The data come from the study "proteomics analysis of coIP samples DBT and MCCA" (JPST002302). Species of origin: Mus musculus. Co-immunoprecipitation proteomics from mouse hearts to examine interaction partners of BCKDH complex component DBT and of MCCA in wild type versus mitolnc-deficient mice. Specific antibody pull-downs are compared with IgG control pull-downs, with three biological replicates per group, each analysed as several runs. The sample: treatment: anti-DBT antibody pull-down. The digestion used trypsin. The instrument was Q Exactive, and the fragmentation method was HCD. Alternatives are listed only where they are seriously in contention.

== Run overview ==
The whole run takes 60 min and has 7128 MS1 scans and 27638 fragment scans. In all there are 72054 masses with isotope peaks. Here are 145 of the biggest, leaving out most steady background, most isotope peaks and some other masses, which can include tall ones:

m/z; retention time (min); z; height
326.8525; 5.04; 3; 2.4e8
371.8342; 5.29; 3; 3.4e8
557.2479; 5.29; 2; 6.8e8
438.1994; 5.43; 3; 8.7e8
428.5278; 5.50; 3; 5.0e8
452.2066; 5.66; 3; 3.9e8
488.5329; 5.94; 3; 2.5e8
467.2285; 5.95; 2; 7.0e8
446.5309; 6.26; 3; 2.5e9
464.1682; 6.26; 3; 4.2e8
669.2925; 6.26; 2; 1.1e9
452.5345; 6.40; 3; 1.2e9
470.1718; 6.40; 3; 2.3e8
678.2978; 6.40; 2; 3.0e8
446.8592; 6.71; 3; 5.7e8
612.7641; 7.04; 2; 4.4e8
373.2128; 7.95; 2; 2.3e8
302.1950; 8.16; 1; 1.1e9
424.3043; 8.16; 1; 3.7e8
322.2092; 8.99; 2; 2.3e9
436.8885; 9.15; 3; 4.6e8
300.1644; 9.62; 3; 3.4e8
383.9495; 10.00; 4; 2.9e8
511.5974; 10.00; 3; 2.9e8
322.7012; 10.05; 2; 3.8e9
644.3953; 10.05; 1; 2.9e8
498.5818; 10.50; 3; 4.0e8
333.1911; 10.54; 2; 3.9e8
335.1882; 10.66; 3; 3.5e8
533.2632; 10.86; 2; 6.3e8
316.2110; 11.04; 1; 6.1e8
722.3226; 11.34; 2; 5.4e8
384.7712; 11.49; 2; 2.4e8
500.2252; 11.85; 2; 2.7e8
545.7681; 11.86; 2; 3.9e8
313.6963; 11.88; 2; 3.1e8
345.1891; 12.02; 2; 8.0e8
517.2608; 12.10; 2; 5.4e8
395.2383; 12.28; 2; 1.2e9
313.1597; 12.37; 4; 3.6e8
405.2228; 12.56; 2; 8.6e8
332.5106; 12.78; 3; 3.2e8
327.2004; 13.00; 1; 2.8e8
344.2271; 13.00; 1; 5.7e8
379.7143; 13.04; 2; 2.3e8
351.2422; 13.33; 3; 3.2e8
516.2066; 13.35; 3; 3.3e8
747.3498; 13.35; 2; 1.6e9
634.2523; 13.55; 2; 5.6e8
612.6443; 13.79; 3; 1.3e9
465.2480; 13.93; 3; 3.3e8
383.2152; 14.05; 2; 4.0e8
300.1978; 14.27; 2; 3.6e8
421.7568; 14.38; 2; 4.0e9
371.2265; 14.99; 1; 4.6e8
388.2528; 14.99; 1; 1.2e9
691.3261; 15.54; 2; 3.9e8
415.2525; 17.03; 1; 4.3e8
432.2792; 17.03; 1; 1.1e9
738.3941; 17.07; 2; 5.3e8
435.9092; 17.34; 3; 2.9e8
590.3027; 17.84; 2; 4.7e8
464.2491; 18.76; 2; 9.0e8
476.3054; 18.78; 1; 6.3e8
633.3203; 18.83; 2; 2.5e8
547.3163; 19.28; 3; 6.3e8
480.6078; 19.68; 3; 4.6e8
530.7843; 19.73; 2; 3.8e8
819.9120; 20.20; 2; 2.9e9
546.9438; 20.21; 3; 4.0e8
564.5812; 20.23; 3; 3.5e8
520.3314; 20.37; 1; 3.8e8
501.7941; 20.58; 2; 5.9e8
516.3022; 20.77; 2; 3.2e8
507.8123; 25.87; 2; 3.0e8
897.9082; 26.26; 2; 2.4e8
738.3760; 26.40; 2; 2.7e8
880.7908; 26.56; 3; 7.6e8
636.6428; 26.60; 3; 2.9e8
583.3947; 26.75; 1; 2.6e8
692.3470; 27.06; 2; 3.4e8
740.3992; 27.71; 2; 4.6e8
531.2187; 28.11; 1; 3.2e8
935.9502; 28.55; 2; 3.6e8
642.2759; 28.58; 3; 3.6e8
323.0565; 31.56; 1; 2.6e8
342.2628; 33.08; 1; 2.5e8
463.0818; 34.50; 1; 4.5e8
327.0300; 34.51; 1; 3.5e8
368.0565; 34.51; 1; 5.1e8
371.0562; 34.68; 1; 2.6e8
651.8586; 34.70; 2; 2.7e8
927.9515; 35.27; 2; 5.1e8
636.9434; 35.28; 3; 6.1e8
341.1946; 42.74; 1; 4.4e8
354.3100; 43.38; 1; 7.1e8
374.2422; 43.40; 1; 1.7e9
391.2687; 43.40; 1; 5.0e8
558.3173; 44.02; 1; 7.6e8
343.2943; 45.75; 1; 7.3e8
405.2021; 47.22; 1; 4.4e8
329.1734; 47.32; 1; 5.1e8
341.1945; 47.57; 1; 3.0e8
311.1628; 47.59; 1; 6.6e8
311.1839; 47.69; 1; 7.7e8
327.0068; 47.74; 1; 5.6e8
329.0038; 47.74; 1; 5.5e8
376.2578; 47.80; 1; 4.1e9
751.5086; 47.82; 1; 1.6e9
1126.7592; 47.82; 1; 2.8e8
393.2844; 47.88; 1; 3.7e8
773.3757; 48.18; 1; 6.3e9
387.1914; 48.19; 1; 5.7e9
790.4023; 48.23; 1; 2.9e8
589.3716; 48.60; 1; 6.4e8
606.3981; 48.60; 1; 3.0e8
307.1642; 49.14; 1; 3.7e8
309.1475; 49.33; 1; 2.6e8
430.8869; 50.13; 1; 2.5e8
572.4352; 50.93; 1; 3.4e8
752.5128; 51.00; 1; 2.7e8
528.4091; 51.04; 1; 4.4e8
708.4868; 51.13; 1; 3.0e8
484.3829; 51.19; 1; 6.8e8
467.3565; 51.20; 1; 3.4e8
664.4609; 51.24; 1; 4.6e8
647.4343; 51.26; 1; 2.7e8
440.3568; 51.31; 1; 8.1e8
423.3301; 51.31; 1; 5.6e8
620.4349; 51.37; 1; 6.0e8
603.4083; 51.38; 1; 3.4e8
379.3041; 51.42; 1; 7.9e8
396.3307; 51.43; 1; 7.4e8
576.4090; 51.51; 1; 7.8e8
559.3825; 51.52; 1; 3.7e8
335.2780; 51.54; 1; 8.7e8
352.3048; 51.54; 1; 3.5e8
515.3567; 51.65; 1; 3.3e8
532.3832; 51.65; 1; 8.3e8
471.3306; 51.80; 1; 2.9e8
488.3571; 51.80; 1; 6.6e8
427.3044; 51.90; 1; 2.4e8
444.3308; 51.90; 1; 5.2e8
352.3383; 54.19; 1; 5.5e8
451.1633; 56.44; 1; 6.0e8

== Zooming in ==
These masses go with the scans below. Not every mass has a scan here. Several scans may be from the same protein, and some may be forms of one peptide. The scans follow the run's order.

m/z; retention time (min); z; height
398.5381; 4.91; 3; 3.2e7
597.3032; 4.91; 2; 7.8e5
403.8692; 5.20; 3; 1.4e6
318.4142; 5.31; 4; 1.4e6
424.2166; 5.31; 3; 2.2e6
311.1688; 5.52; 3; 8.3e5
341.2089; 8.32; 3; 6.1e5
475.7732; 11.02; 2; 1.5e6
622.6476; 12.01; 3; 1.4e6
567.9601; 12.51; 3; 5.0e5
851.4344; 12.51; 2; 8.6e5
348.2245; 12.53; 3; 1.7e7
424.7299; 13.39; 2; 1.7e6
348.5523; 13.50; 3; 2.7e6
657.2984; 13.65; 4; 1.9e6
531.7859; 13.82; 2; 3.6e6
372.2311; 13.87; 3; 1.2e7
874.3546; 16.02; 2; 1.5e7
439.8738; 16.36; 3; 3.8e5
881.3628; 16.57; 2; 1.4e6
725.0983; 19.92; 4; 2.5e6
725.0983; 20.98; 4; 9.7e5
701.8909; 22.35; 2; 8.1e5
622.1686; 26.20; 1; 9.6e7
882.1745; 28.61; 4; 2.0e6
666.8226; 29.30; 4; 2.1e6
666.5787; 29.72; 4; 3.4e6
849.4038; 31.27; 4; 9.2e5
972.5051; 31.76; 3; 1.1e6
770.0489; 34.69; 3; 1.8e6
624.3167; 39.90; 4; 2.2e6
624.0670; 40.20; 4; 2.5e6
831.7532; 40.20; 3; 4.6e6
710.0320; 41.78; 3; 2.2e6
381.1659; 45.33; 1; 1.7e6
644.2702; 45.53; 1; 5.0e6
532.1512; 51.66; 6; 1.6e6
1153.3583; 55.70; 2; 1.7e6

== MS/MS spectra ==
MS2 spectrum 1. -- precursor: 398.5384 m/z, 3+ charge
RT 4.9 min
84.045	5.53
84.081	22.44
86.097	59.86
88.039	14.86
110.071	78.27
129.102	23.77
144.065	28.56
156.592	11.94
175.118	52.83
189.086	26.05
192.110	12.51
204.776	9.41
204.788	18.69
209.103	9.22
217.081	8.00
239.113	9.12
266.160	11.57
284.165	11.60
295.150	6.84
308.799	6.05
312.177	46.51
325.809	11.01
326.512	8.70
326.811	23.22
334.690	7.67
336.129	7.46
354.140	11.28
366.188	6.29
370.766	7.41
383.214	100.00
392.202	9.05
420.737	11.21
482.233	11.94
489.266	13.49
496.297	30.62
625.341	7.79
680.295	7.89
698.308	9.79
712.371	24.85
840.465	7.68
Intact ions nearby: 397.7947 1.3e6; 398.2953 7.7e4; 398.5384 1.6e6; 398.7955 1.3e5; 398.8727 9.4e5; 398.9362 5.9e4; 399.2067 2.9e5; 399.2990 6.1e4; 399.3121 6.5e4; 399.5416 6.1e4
Suggested sequence: DTHKSEIAHR
Certainty: secure, 99%
From: Albumin (ALB, P02769, Bos taurus), a common contaminant
Ions assigned: y3+ (383.214); imm(H) (110.071); imm(L/I) (86.097); y1+ (175.118); y2+ (312.177); y4+ (496.297); a2+ (189.086); y6+ (712.371); imm(K-NH3) (84.081); a1+ (88.039); y8++ (489.266); y3++ (192.110); y2++ (156.592); b4+ (482.233); HK internal (266.160); b3+ (354.140); y7++ (420.737); b6+ (698.308); AH internal (209.103); TH internal (239.113); y8+++ (326.512); b2+ (217.081); b6-H2O+ (680.295); y5+ (625.341); y7+ (840.465); b3-H2O+ (336.129); y2-NH3+ (295.150); y3-NH3+ (366.188); imm(E-H2O) (84.045)

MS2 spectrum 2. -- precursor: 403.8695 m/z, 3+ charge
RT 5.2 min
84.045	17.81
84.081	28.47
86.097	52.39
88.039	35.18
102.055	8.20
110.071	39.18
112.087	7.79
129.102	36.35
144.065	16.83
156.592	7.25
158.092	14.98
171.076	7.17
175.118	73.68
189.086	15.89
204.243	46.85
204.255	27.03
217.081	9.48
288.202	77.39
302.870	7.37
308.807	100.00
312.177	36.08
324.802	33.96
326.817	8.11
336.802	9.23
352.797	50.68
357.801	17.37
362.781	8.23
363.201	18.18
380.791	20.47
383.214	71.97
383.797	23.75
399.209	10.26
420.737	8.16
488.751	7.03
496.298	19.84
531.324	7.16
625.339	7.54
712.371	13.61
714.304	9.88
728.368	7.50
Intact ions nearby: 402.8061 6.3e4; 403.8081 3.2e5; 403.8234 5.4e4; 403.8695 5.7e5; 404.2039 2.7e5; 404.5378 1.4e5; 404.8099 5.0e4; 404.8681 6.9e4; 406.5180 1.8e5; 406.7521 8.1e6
Against scan 1, the neutral mass is about 15.99 Da heavier. Recurring here: that scan's y1+, y2+, y2++, y3+, y4+, y5+, y6+ and y7++. Shifted by that mass: scan 1's b6+ to 714.304.
Suggested sequence: DTH(ox)KSEIAHR
Certainty: probable, 90%
From: Albumin (ALB, P02769, Bos taurus), a common contaminant
Ions assigned: y1+ (175.118); y3+ (383.214); imm(L/I) (86.097); imm(H) (110.071); y2+ (312.177); a1+ (88.039); imm(K-NH3) (84.081); y4+ (496.298); imm(E-H2O) (84.045); a2+ (189.086); y1-NH3+ (158.092); y6+ (712.371); b6+ (714.304); b2+ (217.081); imm(E) (102.055); y7++ (420.737); imm(R-NH3) (112.087); y5+ (625.339); y2++ (156.592); y8-NH3++ (488.751)

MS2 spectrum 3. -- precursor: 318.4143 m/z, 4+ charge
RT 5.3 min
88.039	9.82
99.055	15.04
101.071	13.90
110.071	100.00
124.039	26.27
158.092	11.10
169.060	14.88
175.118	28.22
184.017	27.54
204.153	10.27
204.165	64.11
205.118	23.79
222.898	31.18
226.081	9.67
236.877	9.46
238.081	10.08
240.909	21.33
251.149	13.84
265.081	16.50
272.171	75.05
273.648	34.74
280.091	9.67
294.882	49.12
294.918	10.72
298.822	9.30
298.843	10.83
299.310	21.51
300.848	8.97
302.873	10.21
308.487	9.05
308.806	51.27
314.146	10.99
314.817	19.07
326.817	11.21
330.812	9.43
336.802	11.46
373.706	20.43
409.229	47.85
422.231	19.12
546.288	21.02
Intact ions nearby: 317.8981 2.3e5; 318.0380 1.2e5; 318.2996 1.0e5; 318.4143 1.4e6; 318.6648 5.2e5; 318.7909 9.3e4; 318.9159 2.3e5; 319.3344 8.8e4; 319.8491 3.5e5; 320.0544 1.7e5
Suggested sequence: NAQNPSLHHPR
Certainty: secure, 99%
From: E3 ubiquitin-protein ligase UBR5 (Ubr5, Q80TP3)
Ions assigned: imm(H) (110.071); y2+ (272.171); y3+ (409.229); y4++ (273.648); y1+ (175.118); y3++ (205.118); y4+ (546.288); y6++ (373.706); y7++ (422.231); b2-NH3+ (169.060); imm(Q) (101.071); LH internal (251.149); a2+ (158.092); b3+ (314.146)

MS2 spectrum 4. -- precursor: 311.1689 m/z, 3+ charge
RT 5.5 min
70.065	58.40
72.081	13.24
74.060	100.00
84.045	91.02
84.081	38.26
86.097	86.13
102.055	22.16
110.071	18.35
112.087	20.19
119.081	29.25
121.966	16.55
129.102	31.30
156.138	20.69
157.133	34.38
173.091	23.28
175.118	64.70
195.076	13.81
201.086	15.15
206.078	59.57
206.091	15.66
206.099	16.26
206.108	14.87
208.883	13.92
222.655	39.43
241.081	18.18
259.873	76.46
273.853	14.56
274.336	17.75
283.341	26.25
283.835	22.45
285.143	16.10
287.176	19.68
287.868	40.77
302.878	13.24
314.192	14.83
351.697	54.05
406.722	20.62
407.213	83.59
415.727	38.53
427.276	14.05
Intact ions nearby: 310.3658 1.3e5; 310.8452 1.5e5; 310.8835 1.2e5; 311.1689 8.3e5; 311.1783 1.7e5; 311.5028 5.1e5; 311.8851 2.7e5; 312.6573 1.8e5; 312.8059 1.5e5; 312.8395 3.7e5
Suggested sequence: TQEELRR
Certainty: secure, 98%
From: Desmoplakin (Dsp, E9Q557) (or a close relative)
Ions assigned: a1+ (74.060); imm(E-H2O) (84.045); imm(L/I) (86.097); y6-NH3++ (407.213); y1+ (175.118); y5++ (351.697); y3++ (222.655); y6++ (415.727); imm(E) (102.055); y6-H2O++ (406.722); imm(R-NH3) (112.087); y4++ (287.176); y2-NH3+ (314.192); y3-NH3+ (427.276)

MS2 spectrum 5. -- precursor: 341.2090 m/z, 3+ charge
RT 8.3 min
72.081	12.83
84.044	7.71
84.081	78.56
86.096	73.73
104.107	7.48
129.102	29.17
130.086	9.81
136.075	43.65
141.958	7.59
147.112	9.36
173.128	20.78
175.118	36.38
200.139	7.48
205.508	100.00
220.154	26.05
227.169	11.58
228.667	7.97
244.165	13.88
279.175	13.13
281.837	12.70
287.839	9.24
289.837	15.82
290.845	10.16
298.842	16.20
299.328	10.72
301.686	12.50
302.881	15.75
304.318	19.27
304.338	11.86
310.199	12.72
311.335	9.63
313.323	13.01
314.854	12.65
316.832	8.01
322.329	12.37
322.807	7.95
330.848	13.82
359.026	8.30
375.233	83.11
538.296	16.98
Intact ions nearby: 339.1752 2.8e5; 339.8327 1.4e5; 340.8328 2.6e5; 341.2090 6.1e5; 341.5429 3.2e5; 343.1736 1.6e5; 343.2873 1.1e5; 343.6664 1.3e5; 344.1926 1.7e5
Suggested sequence: KKNIYSIR
Certainty: probable, 90%
From: Immunoglobulin G-binding protein A (spa, P38507, Staphylococcus aureus), a common contaminant
Ions assigned: y3+ (375.233); imm(K-NH3) (84.081); imm(L/I) (86.096); imm(Y) (136.075); y1+ (175.118); b2++ (129.102); y4+ (538.296)

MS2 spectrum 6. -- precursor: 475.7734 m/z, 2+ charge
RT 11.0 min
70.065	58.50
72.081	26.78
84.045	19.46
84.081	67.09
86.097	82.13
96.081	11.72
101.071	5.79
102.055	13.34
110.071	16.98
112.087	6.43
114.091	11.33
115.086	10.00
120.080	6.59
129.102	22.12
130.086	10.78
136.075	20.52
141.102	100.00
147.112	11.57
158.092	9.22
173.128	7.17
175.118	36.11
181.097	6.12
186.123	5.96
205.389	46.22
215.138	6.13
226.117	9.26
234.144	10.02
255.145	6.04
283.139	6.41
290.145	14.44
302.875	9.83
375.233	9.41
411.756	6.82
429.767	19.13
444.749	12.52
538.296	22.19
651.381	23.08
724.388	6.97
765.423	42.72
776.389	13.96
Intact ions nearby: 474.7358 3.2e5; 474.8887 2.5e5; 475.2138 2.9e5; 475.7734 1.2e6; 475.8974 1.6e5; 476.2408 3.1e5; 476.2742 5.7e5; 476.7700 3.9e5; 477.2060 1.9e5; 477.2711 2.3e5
Against scan 5, this peptide measures about 71.07 Da lighter. The peaks in common include that scan's y1+, y3+ and y4+.
Suggested sequence: K(cam)NIYSIR
Certainty: favoured, 70%
Other contenders: (cam)-KNIYSIR - outside chance, 20%
From: Immunoglobulin G-binding protein A (spa, P38507, Staphylococcus aureus), a common contaminant
Ions assigned under the best match: imm(L/I) (86.097); y6+ (765.423); y1+ (175.118); y5+ (651.381); y4+ (538.296); imm(Y) (136.075); y3+ (375.233); y1-NH3+ (158.092); imm(R-NH3) (112.087); b2-NH3+ (283.139)

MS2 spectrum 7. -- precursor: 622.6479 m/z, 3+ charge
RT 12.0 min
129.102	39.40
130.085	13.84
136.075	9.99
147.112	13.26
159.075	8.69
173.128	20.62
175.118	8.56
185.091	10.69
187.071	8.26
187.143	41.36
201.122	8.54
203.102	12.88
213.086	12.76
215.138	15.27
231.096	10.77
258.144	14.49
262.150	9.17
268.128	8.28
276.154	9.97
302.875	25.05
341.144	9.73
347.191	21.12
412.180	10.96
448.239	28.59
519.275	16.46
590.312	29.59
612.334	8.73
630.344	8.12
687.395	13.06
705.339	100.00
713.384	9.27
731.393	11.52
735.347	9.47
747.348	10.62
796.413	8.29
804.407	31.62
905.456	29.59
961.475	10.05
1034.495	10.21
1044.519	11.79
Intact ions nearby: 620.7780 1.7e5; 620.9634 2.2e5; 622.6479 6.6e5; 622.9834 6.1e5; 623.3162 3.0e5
Suggested sequence: TLKGETTTETVDAATAEK
Certainty: favoured, 75%
Ions assigned: y7+ (705.339); a2+ (187.143); y1-H2O+ (129.102); y8+ (804.407); y6+ (590.312); y9+ (905.456); y4+ (448.239); y3+ (347.191); TV-CO internal (173.128); y5+ (519.275); b2+ (215.138); y2-H2O+ (258.144); y1-NH3+ (130.085); y1+ (147.112); TT internal (203.102); ET-H2O internal (213.086); b10-H2O+ (1044.519); b7+ (731.393); ET internal (231.096); TT-H2O internal (185.091); y10+ (1034.495); b9+ (961.475); y2+ (276.154); b7-H2O+ (713.384); b6-H2O+ (612.334); GE-CO internal (159.075); TV internal (201.122); GE internal (187.071); b6+ (630.344)

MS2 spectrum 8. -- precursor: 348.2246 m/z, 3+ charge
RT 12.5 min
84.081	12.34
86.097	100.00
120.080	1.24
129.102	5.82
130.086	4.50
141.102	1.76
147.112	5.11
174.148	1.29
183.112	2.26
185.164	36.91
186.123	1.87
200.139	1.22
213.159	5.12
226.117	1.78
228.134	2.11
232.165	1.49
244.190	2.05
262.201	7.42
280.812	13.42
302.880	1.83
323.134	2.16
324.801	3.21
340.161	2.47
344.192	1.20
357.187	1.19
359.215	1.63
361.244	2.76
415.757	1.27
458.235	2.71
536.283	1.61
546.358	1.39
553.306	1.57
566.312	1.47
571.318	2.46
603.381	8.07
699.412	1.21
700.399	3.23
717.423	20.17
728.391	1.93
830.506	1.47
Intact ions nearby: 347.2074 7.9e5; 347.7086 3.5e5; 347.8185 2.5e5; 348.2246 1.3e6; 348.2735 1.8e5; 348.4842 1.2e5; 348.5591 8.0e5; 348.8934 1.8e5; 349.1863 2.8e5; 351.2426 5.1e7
Suggested sequence: VLIDSVLRK
Certainty: uncertain, 60%
From: ATP-dependent RNA helicase DHX29 (Dhx29, Q6PGC1), if the peptide is right
Ions assigned: imm(L/I) (86.097); a2+ (185.164); y6+ (717.423); imm(K-NH3) (84.081); y1-H2O+ (129.102); b2+ (213.159); y1+ (147.112); y1-NH3+ (130.086); y6-NH3+ (700.399); y6++ (359.215); y7+ (830.506); y7++ (415.757); y3-NH3++ (200.139); y6-H2O+ (699.412)

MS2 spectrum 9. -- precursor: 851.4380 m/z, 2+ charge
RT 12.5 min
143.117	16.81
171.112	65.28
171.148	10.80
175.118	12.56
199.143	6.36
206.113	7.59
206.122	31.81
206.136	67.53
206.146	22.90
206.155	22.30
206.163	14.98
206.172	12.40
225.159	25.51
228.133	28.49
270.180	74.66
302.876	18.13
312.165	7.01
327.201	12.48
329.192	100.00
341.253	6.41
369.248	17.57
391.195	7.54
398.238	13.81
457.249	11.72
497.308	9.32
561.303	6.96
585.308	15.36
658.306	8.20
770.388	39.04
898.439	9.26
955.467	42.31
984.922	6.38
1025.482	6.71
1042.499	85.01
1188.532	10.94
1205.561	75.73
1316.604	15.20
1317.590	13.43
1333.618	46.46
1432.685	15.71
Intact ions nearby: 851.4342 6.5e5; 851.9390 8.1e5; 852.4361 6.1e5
Suggested sequence: VAVVQYSGQGQQQPGR
Certainty: secure, 99%
From: Collagen alpha-1(VI) chain (Col6a1, Q04857)
Ions assigned: y3+ (329.192); y10+ (1042.499); y11+ (1205.561); b3+ (270.180); b2+ (171.112); y12+ (1333.618); y9+ (955.467); y7+ (770.388); VQ internal (228.133); b4+ (369.248); a2+ (143.117); y13+ (1432.685); y5+ (585.308); y12-NH3+ (1316.604); AVVQ internal (398.238); y1+ (175.118); VVQ internal (327.201); y4+ (457.249); y11-NH3+ (1188.532); VV-CO internal (171.148); b5+ (497.308); y8+ (898.439); y12-H2O++ (658.306); VQY internal (391.195); y3-NH3+ (312.165); a4+ (341.253); VV internal (199.143)

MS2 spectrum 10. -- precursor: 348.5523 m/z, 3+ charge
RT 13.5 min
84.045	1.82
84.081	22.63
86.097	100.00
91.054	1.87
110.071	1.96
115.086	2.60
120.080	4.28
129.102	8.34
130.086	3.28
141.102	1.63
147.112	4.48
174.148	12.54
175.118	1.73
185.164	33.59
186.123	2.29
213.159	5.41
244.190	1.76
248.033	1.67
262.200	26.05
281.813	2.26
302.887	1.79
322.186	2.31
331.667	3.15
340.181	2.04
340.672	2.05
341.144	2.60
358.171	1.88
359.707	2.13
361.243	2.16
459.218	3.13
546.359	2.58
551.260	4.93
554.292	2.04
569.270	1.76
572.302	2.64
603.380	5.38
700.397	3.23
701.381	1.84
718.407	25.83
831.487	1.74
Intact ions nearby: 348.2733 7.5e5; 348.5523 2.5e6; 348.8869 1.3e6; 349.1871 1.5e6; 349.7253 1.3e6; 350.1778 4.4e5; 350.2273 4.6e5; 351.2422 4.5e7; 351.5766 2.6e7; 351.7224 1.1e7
Suggested sequence: VLIDSVLR(cit)K
Certainty: uncertain, 40%
From: ATP-dependent RNA helicase DHX29 (Dhx29, Q6PGC1), if the peptide is right
Ions assigned: imm(L/I) (86.097); a2+ (185.164); y6+ (718.407); imm(K-NH3) (84.081); y1-H2O+ (129.102); b2+ (213.159); y5+ (603.380); y1+ (147.112); y1-NH3+ (130.086); y6-H2O+ (700.397); y6++ (359.707); y6-NH3+ (701.381); y7+ (831.487)

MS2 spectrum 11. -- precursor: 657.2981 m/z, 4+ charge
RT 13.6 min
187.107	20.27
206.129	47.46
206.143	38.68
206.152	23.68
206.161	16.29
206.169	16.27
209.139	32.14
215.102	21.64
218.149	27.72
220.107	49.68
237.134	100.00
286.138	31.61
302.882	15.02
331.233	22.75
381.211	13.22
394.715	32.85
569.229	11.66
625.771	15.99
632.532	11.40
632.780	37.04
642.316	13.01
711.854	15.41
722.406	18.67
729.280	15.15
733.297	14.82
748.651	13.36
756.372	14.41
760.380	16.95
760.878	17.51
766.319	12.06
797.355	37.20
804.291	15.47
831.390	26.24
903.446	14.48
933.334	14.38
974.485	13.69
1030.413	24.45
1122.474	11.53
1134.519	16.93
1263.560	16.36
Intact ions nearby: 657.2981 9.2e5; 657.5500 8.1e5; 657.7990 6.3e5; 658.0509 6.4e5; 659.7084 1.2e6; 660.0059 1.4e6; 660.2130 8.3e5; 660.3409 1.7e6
Suggested sequence: VHKE(me)C(cam)C(cam)HGDLLEC(cam)ADDRADLAK
Certainty: uncertain, 45%
Other contenders: VHK(me)EC(cam)C(cam)HGDLLEC(cam)ADDRADLAK - uncertain, 40%
From: Albumin (ALB, P02769, Bos taurus), a common contaminant
Ions assigned under the best match: b2+ (237.134); y20+++ (797.355); y7++ (394.715); a2+ (209.139); GDL internal (286.138); y2+ (218.149); y15++ (831.390); y3+ (331.233); y10+ (1134.519); y11+ (1263.560); b10++ (625.771); y8+ (903.446); y9+ (974.485); b9++ (569.229); y19-H2O++ (1122.474); y21++++ (632.532)

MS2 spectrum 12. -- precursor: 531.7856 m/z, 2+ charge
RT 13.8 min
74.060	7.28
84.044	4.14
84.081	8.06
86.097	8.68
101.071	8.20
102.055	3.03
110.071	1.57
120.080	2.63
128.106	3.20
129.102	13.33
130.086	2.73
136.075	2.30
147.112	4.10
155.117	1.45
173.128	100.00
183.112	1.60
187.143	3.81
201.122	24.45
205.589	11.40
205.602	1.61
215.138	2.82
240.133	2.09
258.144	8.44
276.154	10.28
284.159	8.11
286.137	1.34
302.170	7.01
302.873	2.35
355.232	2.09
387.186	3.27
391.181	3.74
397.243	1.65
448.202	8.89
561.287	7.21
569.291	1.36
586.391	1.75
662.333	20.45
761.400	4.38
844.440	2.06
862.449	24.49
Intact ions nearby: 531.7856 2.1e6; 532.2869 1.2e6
Suggested sequence: TVTVTLGDEK
Certainty: secure, 99%
From: Ryanodine receptor 2 (Ryr2, E9Q401)
Ions assigned: a2+ (173.128); y8+ (862.449); b2+ (201.122); y6+ (662.333); y1-H2O+ (129.102); y2+ (276.154); y4+ (448.202); imm(L/I) (86.097); y2-H2O+ (258.144); b3-H2O+ (284.159); imm(K-NH3) (84.081); a1+ (74.060); y5+ (561.287); b3+ (302.170); y7+ (761.400); imm(E-H2O) (84.044); y1+ (147.112); TL-CO internal (187.143); y3+ (391.181); TLGD internal (387.186); imm(E) (102.055); TL internal (215.138); y1-NH3+ (130.086); y8-H2O+ (844.440); b2-H2O+ (183.112); LGD internal (286.137)

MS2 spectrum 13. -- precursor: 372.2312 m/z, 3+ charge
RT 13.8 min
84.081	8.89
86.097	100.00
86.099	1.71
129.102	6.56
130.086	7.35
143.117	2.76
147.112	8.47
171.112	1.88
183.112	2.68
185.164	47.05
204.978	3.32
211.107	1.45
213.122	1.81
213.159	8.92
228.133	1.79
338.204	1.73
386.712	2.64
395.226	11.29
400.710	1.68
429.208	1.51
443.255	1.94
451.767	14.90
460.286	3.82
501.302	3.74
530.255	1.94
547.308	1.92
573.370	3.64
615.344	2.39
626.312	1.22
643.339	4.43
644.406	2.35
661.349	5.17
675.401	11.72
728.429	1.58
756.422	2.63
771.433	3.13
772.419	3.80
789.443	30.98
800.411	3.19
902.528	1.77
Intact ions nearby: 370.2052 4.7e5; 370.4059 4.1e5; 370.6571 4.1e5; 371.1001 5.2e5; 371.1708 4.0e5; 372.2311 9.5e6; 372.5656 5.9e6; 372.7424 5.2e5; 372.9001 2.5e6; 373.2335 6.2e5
Suggested sequence: VLITTDLLAR
Certainty: outside chance, 30%
Other contenders: IIEVSGQKIK - outside chance, 5%
From: Eukaryotic initiation factor 4A-I (Eif4a1, P60843) (or a close relative), if the peptide is right
Ions assigned under the best match: imm(L/I) (86.097); a2+ (185.164); y7+ (789.443); y8++ (451.767); y7++ (395.226); b2+ (213.159); y7-NH3+ (772.419); y7-H2O+ (771.433); y7-NH3++ (386.712); y8-NH3++ (443.255); y8+ (902.528)

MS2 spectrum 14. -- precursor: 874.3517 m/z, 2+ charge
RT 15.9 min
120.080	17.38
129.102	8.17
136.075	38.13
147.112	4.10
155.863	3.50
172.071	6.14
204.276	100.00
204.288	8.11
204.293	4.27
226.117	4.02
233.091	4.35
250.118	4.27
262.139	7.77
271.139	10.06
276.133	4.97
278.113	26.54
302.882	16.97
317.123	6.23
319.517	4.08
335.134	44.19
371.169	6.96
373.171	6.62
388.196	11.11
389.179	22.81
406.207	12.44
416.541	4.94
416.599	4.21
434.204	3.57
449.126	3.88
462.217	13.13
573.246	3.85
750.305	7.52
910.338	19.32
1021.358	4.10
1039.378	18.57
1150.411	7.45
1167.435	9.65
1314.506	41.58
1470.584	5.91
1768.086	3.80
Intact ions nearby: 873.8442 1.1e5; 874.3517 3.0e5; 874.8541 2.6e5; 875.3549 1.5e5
Suggested sequence: YNGVFQEC(cam)C(cam)QAEDK
Certainty: secure, 99%
From: Albumin (ALB, P02769, Bos taurus), a common contaminant
Ions assigned: b3+ (335.134); y10+ (1314.506); imm(Y) (136.075); b2+ (278.113); y7+ (910.338); y8+ (1039.378); imm(F) (120.080); y4+ (462.217); a4+ (406.207); NGV internal (271.139); y9+ (1167.435); y1-H2O+ (129.102); y2+ (262.139); y6+ (750.305); y9-NH3+ (1150.411); y3-H2O+ (373.171); b3-H2O+ (317.123); NG internal (172.071); y12+ (1470.584); FQ internal (276.133); a2+ (250.118); y8-H2O+ (1021.358); y1+ (147.112); C(cam)C(cam)Q internal (449.126); y5-NH3+ (573.246); b4+ (434.204)

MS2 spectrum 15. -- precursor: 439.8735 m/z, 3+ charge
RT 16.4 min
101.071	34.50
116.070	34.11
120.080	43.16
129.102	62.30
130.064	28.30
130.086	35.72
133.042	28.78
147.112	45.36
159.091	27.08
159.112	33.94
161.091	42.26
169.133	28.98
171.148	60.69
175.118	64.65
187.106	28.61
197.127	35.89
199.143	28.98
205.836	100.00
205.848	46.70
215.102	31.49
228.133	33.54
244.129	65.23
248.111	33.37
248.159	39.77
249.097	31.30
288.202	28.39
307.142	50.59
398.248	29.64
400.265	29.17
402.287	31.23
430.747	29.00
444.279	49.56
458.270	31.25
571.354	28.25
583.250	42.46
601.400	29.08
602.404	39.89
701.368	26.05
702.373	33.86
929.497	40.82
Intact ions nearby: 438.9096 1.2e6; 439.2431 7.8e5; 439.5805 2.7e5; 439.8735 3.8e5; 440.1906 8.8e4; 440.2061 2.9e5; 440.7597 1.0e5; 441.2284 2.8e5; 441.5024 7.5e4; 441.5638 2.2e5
Suggested sequence: QHPC(cam)LVEFC(cam)K
Certainty: probable, 90%
From: Ryanodine receptor 2 (Ryr2, E9Q401)
Ions assigned: y1-H2O+ (129.102); y2+ (307.142); y1+ (147.112); imm(F) (120.080); y4+ (583.250); y1-NH3+ (130.086); a1+ (101.071); b2-H2O+ (248.111); b2-NH3+ (249.097); imm(C(cam)) (133.042)

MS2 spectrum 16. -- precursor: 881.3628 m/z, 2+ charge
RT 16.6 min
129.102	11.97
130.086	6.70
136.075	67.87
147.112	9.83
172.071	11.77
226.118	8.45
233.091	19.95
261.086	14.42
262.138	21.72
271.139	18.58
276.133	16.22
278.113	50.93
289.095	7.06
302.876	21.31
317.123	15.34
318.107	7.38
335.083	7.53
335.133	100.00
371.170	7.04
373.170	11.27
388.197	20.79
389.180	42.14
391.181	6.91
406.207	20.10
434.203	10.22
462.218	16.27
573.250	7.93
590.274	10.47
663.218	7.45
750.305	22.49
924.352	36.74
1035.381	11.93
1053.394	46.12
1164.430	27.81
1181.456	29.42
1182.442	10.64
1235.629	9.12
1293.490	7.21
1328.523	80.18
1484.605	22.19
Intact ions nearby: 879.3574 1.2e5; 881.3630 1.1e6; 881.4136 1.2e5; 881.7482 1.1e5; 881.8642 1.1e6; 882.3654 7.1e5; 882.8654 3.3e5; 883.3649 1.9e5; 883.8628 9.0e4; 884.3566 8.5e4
Relative to scan 14, this peptide measures about 14.02 Da heavier. Recurring here: that scan's b2+, b3+, b4+, y1+, y2+, y4+ and y6+. Moved by the same mass: that scan's y7+ to 924.352, y8+ to 1053.394, y9+ to 1181.456, y10+ to 1328.523, y12+ to 1484.605.
Suggested sequence: YNGVFQEC(pam)C(cam)QAEDK
Certainty: probable, 90%
From: Albumin (ALB, P02769, Bos taurus), a common contaminant
Ions assigned: b3+ (335.133); y10+ (1328.523); imm(Y) (136.075); b2+ (278.113); y8+ (1053.394); y7+ (924.352); y9+ (1181.456); y9-NH3+ (1164.430); y6+ (750.305); y12+ (1484.605); y2+ (262.138); a4+ (406.207); NGV internal (271.139); y4+ (462.218); FQ internal (276.133); b3-H2O+ (317.123); b2-NH3+ (261.086); y1-H2O+ (129.102); y8-H2O+ (1035.381); NG internal (172.071); y3-H2O+ (373.170); y5+ (590.274); b4+ (434.203); y1+ (147.112); y5-NH3+ (573.250); C(pam)C(cam) internal (335.083); b3-NH3+ (318.107); C(cam)Q internal (289.095); y3+ (391.181); y1-NH3+ (130.086)

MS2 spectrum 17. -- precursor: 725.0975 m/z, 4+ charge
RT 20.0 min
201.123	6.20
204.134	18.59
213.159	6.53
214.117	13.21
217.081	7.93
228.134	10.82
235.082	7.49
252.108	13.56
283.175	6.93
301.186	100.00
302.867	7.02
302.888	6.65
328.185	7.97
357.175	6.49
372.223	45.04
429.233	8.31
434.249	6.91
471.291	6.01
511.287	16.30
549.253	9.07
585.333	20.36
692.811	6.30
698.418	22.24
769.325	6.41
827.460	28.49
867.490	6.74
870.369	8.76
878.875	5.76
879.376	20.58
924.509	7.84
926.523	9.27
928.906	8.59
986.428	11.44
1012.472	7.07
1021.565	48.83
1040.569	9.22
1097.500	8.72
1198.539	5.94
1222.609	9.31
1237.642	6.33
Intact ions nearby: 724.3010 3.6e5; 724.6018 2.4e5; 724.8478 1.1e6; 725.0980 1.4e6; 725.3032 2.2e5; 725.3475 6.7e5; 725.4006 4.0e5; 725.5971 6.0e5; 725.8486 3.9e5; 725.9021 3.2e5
Suggested sequence: NHKEEMSQLTGQN(deam)SGDVNVEINVAPGK at M+1
Certainty: probable, 85%
From: Keratin, type I cytoskeletal 9 (KRT9, P35527, Homo sapiens) (or a close relative), a common contaminant
Ions assigned: y3+ (301.186); y4+ (372.223); y8+ (827.460); y7+ (698.418); b16++ (879.376); y6+ (585.333); y2+ (204.134); b2+ (252.108); VN internal (214.117); IN internal (228.134); y9+ (926.523); y10+ (1040.569); b9++ (549.253); b16-H2O++ (870.369); b9+ (1097.500); b17++ (928.906); b2-NH3+ (235.082); y3-H2O+ (283.175); EIN internal (357.175); b6+ (769.325); y12-NH3+ (1237.642); y5+ (471.291); b10+ (1198.539)

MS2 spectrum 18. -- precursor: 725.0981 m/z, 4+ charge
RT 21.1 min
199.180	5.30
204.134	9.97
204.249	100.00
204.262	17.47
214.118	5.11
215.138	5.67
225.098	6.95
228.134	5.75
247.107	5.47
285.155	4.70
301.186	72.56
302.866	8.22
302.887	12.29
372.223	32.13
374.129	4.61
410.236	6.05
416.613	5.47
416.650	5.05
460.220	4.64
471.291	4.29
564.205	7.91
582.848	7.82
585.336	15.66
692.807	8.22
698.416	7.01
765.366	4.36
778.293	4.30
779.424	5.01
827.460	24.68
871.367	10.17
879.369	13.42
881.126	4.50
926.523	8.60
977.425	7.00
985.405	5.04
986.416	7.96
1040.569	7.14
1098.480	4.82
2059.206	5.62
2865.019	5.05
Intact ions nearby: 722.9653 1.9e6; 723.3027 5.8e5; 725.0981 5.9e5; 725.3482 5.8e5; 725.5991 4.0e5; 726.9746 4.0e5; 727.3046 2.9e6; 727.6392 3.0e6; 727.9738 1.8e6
Suggested sequence: N(deam)HKEEMSQLTGQNSGDVNVEINVAPGK at M+1
Certainty: probable, 90%
From: Keratin, type I cytoskeletal 9 (KRT9, P35527, Homo sapiens) (or a close relative), a common contaminant
Ions assigned: y3+ (301.186); y4+ (372.223); y8+ (827.460); y6+ (585.336); b16++ (879.369); y2+ (204.134); y9+ (926.523); b12++ (692.807); b8+ M+1 (986.416); y10+ (1040.569); y7+ (698.416); a2+ (225.098); IN internal (228.134); LT internal (215.138); b4-NH3++ (247.107); VN internal (214.118); b8+ (985.405); b9+ (1098.480); NVA internal (285.155); MSQL internal (460.220); NSGD internal (374.129); y5+ (471.291)

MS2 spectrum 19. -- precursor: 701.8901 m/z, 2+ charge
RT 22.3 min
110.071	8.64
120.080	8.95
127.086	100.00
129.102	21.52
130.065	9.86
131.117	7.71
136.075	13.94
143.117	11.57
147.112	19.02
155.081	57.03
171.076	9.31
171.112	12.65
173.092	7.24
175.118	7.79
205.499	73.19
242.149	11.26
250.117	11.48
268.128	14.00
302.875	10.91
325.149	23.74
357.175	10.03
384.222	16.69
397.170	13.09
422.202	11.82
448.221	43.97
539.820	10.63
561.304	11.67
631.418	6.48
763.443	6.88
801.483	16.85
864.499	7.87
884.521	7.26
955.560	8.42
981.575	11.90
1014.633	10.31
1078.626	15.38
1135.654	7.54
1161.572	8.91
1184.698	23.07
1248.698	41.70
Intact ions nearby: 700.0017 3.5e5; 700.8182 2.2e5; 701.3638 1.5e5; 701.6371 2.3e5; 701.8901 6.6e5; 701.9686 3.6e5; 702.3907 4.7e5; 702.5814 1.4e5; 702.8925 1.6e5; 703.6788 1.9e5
Suggested sequence: GPP(ox)GPPPLILP(ox)GMK
Certainty: uncertain, 40%
Other contenders: GPP(ox)GPPPLILPGM(ox)K - outside chance, 35%
From: Collagen alpha-2(IV) chain (Col4a2, P08122), if the peptide is right
Ions assigned under the best match: a2+ (127.086); b2+ (155.081); y4+ (448.221); y12+ (1248.698); b4+ (325.149); y1-H2O+ (129.102); y1+ (147.112); y10+ (1078.626); b3+ (268.128); y9+ (981.575); b5+ (422.202); y5+ (561.304); b3-H2O+ (250.117); y10++ (539.820); P(ox)G internal (171.076); b10+ (955.560); y11+ (1135.654); y8+ (884.521); PPPLIL internal (631.418)

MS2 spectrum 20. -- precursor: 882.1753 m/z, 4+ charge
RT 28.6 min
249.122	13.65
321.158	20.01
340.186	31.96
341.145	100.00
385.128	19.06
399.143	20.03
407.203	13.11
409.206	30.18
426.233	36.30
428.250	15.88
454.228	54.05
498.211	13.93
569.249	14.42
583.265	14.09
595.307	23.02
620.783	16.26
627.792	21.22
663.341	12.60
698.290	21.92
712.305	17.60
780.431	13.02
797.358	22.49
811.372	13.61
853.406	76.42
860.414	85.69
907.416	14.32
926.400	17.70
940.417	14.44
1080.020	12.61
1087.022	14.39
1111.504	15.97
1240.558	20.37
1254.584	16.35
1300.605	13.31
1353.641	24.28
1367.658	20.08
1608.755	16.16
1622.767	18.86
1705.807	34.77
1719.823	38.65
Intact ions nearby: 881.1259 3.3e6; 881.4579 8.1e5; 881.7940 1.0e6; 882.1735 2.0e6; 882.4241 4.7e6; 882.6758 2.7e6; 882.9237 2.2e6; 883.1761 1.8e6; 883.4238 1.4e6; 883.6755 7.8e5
Suggested sequence: SHC(cam)IAEVEKDAIPENLPPLTADFAEDKDVC(pam)K
Certainty: uncertain, 40%
From: Albumin (ALB, P02769, Bos taurus), a common contaminant, if the peptide is right
Ions assigned: PEN internal (341.145); y15++ (860.414); IPEN internal (454.228); y15+ (1719.823); IPE internal (340.186); b12+ (1353.641); PPLTAD internal (595.307); b7+ (797.358); b6+ (698.290); b11+ (1240.558); y2+ (321.158); b3+ (385.128); y14+ (1622.767); b8+ (926.400); b11++ (620.783); KDAI internal (428.250); b5+ (569.249); y19++ (1087.022); y7+ (907.416); b4+ (498.211); y5+ (663.341)

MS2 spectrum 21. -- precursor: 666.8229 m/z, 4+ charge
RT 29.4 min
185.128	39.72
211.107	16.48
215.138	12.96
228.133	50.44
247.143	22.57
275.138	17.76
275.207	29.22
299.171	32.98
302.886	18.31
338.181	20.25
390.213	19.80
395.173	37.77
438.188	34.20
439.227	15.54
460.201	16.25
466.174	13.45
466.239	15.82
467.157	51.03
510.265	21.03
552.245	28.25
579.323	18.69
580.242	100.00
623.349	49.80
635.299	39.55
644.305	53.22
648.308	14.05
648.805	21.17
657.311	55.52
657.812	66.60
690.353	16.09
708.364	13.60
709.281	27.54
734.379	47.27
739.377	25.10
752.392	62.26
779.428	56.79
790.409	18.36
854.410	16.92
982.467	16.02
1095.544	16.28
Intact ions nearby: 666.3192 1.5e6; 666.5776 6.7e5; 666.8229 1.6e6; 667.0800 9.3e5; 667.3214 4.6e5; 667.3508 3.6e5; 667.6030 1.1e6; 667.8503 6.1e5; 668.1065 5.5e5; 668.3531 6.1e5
Suggested sequence: VQALEEAN(deam)NDLENKIQDWYDKK
Certainty: uncertain, 40%
Other contenders: VQALEEANN(deam)DLENKIQDWYDKK - outside chance, 35%; VQALEEANNDLENKIQDWYDKK at M+1 - outside chance, 10%
From: Keratin, type I cytoskeletal 9 (KRT9, P35527, Homo sapiens) (or a close relative), a common contaminant
Ions assigned under the best match: b2+ (228.133); b3+ (299.171); y2+ (275.207); y5+ (739.377); y12++ (790.409); y6+ (854.410); b2-NH3+ (211.107); y8+ (1095.544); y7+ (982.467)

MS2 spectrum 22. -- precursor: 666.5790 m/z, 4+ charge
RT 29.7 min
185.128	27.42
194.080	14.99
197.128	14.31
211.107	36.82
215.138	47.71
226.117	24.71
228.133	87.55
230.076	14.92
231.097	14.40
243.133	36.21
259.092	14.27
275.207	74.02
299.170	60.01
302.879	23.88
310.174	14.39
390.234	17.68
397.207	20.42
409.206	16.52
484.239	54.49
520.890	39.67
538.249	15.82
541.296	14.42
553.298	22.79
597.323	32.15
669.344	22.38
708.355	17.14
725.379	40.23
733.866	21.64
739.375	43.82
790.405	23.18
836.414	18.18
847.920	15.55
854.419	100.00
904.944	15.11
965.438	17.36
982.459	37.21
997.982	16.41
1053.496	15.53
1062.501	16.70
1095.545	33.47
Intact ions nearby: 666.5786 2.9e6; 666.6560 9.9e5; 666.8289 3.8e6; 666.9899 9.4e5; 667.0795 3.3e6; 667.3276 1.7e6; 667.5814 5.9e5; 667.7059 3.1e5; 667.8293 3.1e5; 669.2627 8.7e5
Suggested sequence: VQALEEANNDLENKIQDWYDKK
Certainty: secure, 99%
From: Keratin, type I cytoskeletal 9 (KRT9, P35527, Homo sapiens) (or a close relative), a common contaminant
Ions assigned: b2+ (228.133); y2+ (275.207); b3+ (299.170); LE-CO internal (215.138); y5+ (739.375); y7+ (982.459); b2-NH3+ (211.107); LE internal (243.133); y8+ (1095.545); AL internal (185.128); y12++ (790.405); y4+ (553.298); y10++ (669.344); y11++ (733.866); y3+ (390.234); y7-NH3+ (965.438); y13++ (847.920); y17-NH3++ (1053.496); y14++ (904.944); ND internal (230.076); b5+ (541.296); EE-CO internal (231.097); EE internal (259.092)

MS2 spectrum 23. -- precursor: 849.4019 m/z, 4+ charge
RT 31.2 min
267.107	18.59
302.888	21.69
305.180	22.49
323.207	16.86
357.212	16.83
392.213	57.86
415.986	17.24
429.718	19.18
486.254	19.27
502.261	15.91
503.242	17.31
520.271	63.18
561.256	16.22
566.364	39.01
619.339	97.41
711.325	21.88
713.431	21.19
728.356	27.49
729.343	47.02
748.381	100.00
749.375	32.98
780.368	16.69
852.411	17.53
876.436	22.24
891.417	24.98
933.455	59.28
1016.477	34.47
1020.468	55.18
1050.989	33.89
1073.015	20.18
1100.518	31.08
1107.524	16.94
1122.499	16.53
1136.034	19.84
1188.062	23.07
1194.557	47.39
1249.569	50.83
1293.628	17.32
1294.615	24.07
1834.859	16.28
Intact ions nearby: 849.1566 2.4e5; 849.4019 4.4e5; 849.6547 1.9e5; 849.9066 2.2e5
Suggested sequence: KDIENQYETQITQ(deam)IEHEVSSSGQEVQSSAK at M+1
Certainty: probable, 90%
From: Keratin, type I cytoskeletal 9 (KRT9, P35527, Homo sapiens) (or a close relative), a common contaminant
Ions assigned: y7+ (748.381); y6+ (619.339); y5+ (520.271); y9+ (933.455); y4+ (392.213); b8+ (1020.468); b10+ (1249.569); y12+ (1194.557); y19++ (1016.477); b17++ (1050.989); b18++ (1100.518); b6+ (728.356); b7+ (891.417); y3+ (305.180); y8+ (876.436); b6-NH3+ (711.325); y20++ (1073.015); b4+ (486.254); y8-H2O++ (429.718); EH internal (267.107); y13+ (1293.628); y5-NH3+ (503.242); y11+ (1107.524); b3+ (357.212); y15++ (780.368); b15+ (1834.859); b9++ (561.256); y5-H2O+ (502.261)

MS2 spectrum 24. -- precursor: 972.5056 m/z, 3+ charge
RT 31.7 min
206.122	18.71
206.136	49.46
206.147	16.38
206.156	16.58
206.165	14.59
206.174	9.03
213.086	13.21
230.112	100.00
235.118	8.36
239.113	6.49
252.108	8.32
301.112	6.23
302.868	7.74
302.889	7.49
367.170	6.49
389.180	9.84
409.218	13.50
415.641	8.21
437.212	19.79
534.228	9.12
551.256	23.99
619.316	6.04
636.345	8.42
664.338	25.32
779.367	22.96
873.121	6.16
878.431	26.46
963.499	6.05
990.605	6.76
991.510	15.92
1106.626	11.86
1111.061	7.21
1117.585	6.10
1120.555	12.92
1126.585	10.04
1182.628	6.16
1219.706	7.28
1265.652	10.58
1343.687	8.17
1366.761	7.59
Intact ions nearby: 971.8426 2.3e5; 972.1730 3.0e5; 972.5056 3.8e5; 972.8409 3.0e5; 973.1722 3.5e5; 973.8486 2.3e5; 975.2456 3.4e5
Suggested sequence: LGEHNIN(deam)VLEGNEQFIDAANIIKHPK at M+1
Certainty: probable, 90%
From: trypsin (Try10, Q792Z1)
Ions assigned: b8+ (878.431); b6+ (664.338); b5+ (551.256); b7+ (779.367); b4+ (437.212); b9+ (991.510); a4+ (409.218); b10+ (1120.555); y10+ (1106.626); b5-NH3+ (534.228); a6+ (636.345); y12+ (1366.761); y11+ (1219.706); EGN internal (301.112); y21++ (1182.628); y20-NH3++ (1117.585)

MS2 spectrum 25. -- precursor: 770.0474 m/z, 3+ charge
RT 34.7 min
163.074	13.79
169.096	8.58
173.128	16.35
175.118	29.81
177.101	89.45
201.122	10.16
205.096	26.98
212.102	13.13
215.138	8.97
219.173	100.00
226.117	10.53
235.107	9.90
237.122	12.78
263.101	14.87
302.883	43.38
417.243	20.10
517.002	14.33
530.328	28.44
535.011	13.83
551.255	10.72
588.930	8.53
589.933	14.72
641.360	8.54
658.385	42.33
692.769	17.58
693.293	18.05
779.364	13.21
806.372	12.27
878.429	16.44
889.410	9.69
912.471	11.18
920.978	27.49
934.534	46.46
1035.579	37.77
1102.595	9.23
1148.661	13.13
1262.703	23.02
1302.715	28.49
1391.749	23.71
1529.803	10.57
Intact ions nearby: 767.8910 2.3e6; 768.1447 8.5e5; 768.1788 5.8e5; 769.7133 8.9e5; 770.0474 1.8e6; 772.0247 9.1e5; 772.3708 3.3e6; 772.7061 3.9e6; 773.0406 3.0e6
Suggested sequence: GFFDPNTHENLTYLQLLER at M+1
Certainty: favoured, 65%
Other contenders: GFFDPNTHENLTYLQLLQ(deam)R at M+1 - outside chance, 20%
From: Plectin (Plec, Q9QXS1) (or a close relative), if the peptide is right
Ions assigned under the best match: a2+ (177.101); y7+ (934.534); y5+ (658.385); y8+ (1035.579); y1+ (175.118); y4+ (530.328); y15++ (920.978); b2+ (205.096); y11+ (1391.749); y10+ (1262.703); y3+ (417.243); PNTHEN internal (693.293); FD internal (263.101); PN internal (212.102); y9+ (1148.661); y15-NH3++ (912.471); FD-CO internal (235.107); b15++ (889.410); LT internal (215.138); y5-NH3+ (641.360)

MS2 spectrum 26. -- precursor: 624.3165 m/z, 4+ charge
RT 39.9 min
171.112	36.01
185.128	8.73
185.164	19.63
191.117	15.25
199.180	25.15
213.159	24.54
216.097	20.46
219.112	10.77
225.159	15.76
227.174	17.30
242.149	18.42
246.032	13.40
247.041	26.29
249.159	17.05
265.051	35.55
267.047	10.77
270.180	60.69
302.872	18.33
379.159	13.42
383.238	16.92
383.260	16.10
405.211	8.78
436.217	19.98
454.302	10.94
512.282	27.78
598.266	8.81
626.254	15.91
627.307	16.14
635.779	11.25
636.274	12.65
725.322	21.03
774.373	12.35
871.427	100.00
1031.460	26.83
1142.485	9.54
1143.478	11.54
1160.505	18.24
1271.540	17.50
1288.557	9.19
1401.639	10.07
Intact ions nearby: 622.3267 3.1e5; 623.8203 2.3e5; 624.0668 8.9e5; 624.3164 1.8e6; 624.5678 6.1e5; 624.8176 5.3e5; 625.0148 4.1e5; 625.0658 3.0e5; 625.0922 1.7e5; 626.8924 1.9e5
Suggested sequence: GLVLIAFSQYLQQ(deam)C(cam)PFDEHVK at M+1
Certainty: probable, 90%
From: Albumin (ALB, P02769, Bos taurus), a common contaminant
Ions assigned: y7+ (871.427); b3+ (270.180); b2+ (171.112); y4+ (512.282); y8+ (1031.460); LI-CO internal (199.180); LV internal (213.159); PFDEHV internal (725.322); SQ internal (216.097); y7++ (436.217); LV-CO internal (185.164); LQ internal (242.149); y9+ (1160.505); y10-NH3+ (1271.540); LI internal (227.174); y3+ (383.238); y5+ (627.307); b4+ (383.260); PFDEH internal (626.254); AF-CO internal (191.117); SQY internal (379.159); y10-NH3++ (636.274); y6+ (774.373); y9-NH3+ (1143.478); y10-H2O++ (635.779); AF internal (219.112); y11+ (1401.639); y9-H2O+ (1142.485); y10+ (1288.557); QYL internal (405.211); IA internal (185.128)

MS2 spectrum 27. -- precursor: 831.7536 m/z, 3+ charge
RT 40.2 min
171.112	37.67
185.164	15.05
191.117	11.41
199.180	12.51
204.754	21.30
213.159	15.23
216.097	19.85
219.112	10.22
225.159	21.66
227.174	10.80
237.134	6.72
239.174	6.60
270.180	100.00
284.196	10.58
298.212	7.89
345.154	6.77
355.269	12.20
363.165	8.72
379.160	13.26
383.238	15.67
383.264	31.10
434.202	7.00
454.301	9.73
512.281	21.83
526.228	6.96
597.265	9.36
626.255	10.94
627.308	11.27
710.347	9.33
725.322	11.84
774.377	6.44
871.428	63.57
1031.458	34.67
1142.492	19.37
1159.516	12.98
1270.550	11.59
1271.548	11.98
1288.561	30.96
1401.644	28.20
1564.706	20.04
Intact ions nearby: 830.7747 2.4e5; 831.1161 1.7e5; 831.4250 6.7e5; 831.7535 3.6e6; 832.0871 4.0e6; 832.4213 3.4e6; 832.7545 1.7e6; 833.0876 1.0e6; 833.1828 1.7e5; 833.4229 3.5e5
Suggested sequence: GLVLIAFSQYLQ(deam)QC(cam)PFDEHVK
Certainty: secure, 98%
From: Albumin (ALB, P02769, Bos taurus), a common contaminant
Ions assigned: b3+ (270.180); y7+ (871.428); b2+ (171.112); y8+ (1031.458); b4+ (383.264); y10+ (1288.561); y11+ (1401.644); y4+ (512.281); y12+ (1564.706); SQ internal (216.097); y9-NH3+ (1142.492); y3+ (383.238); LV internal (213.159); LV-CO internal (185.164); SQY internal (379.160); y9+ (1159.516); LI-CO internal (199.180); a4+ (355.269); y10-H2O+ M+1 (1271.548); PFDEHV internal (725.322); y10-H2O+ (1270.550); AF-CO internal (191.117); y5+ (627.308); PFDEH internal (626.255); LI internal (227.174); AF internal (219.112); FSQ internal (363.165); LIA internal (298.212); AFSQ internal (434.202); FSQY internal (526.228); FSQ-H2O internal (345.154); HV internal (237.134); y6+ (774.377)

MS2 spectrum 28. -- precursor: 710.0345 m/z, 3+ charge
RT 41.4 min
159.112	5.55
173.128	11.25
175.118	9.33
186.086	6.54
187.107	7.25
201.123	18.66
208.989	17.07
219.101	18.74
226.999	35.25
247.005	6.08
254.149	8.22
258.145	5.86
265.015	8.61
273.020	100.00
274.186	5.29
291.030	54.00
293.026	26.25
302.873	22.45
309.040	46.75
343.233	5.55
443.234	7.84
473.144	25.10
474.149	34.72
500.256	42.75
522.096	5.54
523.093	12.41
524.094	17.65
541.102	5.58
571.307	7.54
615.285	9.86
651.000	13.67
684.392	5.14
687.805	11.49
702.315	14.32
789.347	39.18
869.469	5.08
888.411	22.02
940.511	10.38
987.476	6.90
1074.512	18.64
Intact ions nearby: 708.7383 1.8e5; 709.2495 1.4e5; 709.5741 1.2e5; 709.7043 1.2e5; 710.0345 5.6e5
Suggested sequence: LSAVEAIANAISVVSSN(deam)GPGNR at M+1
Certainty: favoured, 80%
From: E3 ubiquitin-protein ligase UBR5 (Ubr5, Q80TP3), if the peptide is right
Ions assigned: y5+ (500.256); y8+ (789.347); y9+ (888.411); b2+ (201.123); y11+ (1074.512); y7+ (702.315); a2+ (173.128); b10+ (940.511); y6+ (615.285); y1+ (175.118); b3-H2O+ (254.149); y4+ (443.234); b6+ (571.307); y10+ (987.476); SAV internal (258.145); b7+ (684.392); b9+ (869.469)

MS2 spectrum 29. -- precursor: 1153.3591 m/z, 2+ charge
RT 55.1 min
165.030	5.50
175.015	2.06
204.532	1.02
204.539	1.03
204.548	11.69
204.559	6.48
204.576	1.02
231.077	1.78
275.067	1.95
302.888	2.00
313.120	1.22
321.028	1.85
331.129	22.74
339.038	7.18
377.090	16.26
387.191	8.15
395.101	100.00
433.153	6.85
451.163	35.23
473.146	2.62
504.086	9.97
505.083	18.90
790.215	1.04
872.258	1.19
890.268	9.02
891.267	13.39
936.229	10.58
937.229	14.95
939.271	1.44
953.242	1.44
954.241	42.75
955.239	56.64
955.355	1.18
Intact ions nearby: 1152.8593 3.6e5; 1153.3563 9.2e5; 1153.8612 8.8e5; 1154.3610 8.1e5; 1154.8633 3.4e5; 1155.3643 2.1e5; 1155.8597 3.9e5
Suggested sequence: unknown

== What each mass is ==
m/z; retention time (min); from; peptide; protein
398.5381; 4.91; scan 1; DTHKSEIAHR; ALB of Bos taurus, a contaminant
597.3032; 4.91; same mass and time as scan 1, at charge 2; DTHKSEIAHR; ALB of Bos taurus, a contaminant
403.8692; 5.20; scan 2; DTH(ox)KSEIAHR; ALB of Bos taurus, a contaminant
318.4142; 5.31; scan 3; NAQNPSLHHPR; Ubr5
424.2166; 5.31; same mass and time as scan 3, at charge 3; NAQNPSLHHPR; Ubr5
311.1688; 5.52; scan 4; TQEELRR; Dsp (or a close relative)
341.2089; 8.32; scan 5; KKNIYSIR; spa of Staphylococcus aureus, a contaminant
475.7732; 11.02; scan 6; K(cam)NIYSIR (site uncertain); spa of Staphylococcus aureus, a contaminant
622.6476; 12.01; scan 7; TLKGETTTETVDAATAEK (uncertain); -
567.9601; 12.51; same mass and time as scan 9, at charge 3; VAVVQYSGQGQQQPGR; Col6a1
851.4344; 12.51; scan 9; VAVVQYSGQGQQQPGR; Col6a1
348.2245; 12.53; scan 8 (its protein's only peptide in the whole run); VLIDSVLRK (uncertain); Dhx29, if the peptide is right (rests on one peptide)
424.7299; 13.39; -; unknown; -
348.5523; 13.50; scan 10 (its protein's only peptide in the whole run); VLIDSVLR(cit)K (only a guess); Dhx29, if the peptide is right (rests on one peptide)
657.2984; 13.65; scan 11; VHKE(me)C(cam)C(cam)HGDLLEC(cam)ADDRADLAK (site uncertain); ALB of Bos taurus, a contaminant
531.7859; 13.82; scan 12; TVTVTLGDEK; Ryr2
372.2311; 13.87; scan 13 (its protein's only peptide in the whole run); VLITTDLLAR (only a guess); Eif4a1 (or a close relative), if the peptide is right (rests on one peptide)
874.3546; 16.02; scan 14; YNGVFQEC(cam)C(cam)QAEDK; ALB of Bos taurus, a contaminant
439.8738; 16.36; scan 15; QHPC(cam)LVEFC(cam)K; Ryr2
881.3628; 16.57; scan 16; YNGVFQEC(pam)C(cam)QAEDK; ALB of Bos taurus, a contaminant
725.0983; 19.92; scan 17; NHKEEMSQLTGQN(deam)SGDVNVEINVAPGK at M+1; KRT9 of Homo sapiens (or a close relative), a contaminant
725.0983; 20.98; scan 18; N(deam)HKEEMSQLTGQNSGDVNVEINVAPGK at M+1; KRT9 of Homo sapiens (or a close relative), a contaminant
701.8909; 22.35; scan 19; GPP(ox)GPPPLILP(ox)GMK (only a guess); Col4a2, if the peptide is right
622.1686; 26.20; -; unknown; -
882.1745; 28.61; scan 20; SHC(cam)IAEVEKDAIPENLPPLTADFAEDKDVC(pam)K (only a guess); ALB of Bos taurus, a contaminant, if the peptide is right
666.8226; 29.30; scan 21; VQALEEAN(deam)NDLENKIQDWYDKK (modification uncertain); KRT9 of Homo sapiens (or a close relative), a contaminant
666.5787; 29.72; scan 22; VQALEEANNDLENKIQDWYDKK; KRT9 of Homo sapiens (or a close relative), a contaminant
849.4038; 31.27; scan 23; KDIENQYETQITQ(deam)IEHEVSSSGQEVQSSAK at M+1; KRT9 of Homo sapiens (or a close relative), a contaminant
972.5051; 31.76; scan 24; LGEHNIN(deam)VLEGNEQFIDAANIIKHPK at M+1; Try10
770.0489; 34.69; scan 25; GFFDPNTHENLTYLQLLER at M+1 (uncertain); Plec (or a close relative), if the peptide is right
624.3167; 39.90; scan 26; GLVLIAFSQYLQQ(deam)C(cam)PFDEHVK at M+1; ALB of Bos taurus, a contaminant
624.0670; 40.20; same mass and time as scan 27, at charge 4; GLVLIAFSQYLQ(deam)QC(cam)PFDEHVK; ALB of Bos taurus, a contaminant
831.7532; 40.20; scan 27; GLVLIAFSQYLQ(deam)QC(cam)PFDEHVK; ALB of Bos taurus, a contaminant
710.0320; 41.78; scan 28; LSAVEAIANAISVVSSN(deam)GPGNR at M+1 (uncertain); Ubr5, if the peptide is right
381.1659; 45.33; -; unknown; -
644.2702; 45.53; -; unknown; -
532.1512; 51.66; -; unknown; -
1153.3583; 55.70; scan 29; unknown; -

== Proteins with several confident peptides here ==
- Scans 1, 2, 11, 14, 16, 26 and 27: 4 peptides of Albumin (ALB, P02769, Bos taurus), a common contaminant. These scans cover residues 25-34, 45-65, 184-197 and 264-285 of its 607 residues. Scan 20 may belong here too.
- Scans 5 and 6: 2 peptides of Immunoglobulin G-binding protein A (spa, P38507, Staphylococcus aureus), a common contaminant. These scans cover residues 3-10 of its 508 residues.
- Scans 12 and 15: 2 peptides of Ryanodine receptor 2 (Ryr2, E9Q401). These scans cover residues 914-923 and 1464-1473 of its 4966 residues.
- Scans 17, 18, 21, 22 and 23: 3 peptides of Keratin, type I cytoskeletal 9 (KRT9, P35527, Homo sapiens), a common contaminant. These scans cover residues 171-192, 291-317 and 339-368 of its 623 residues.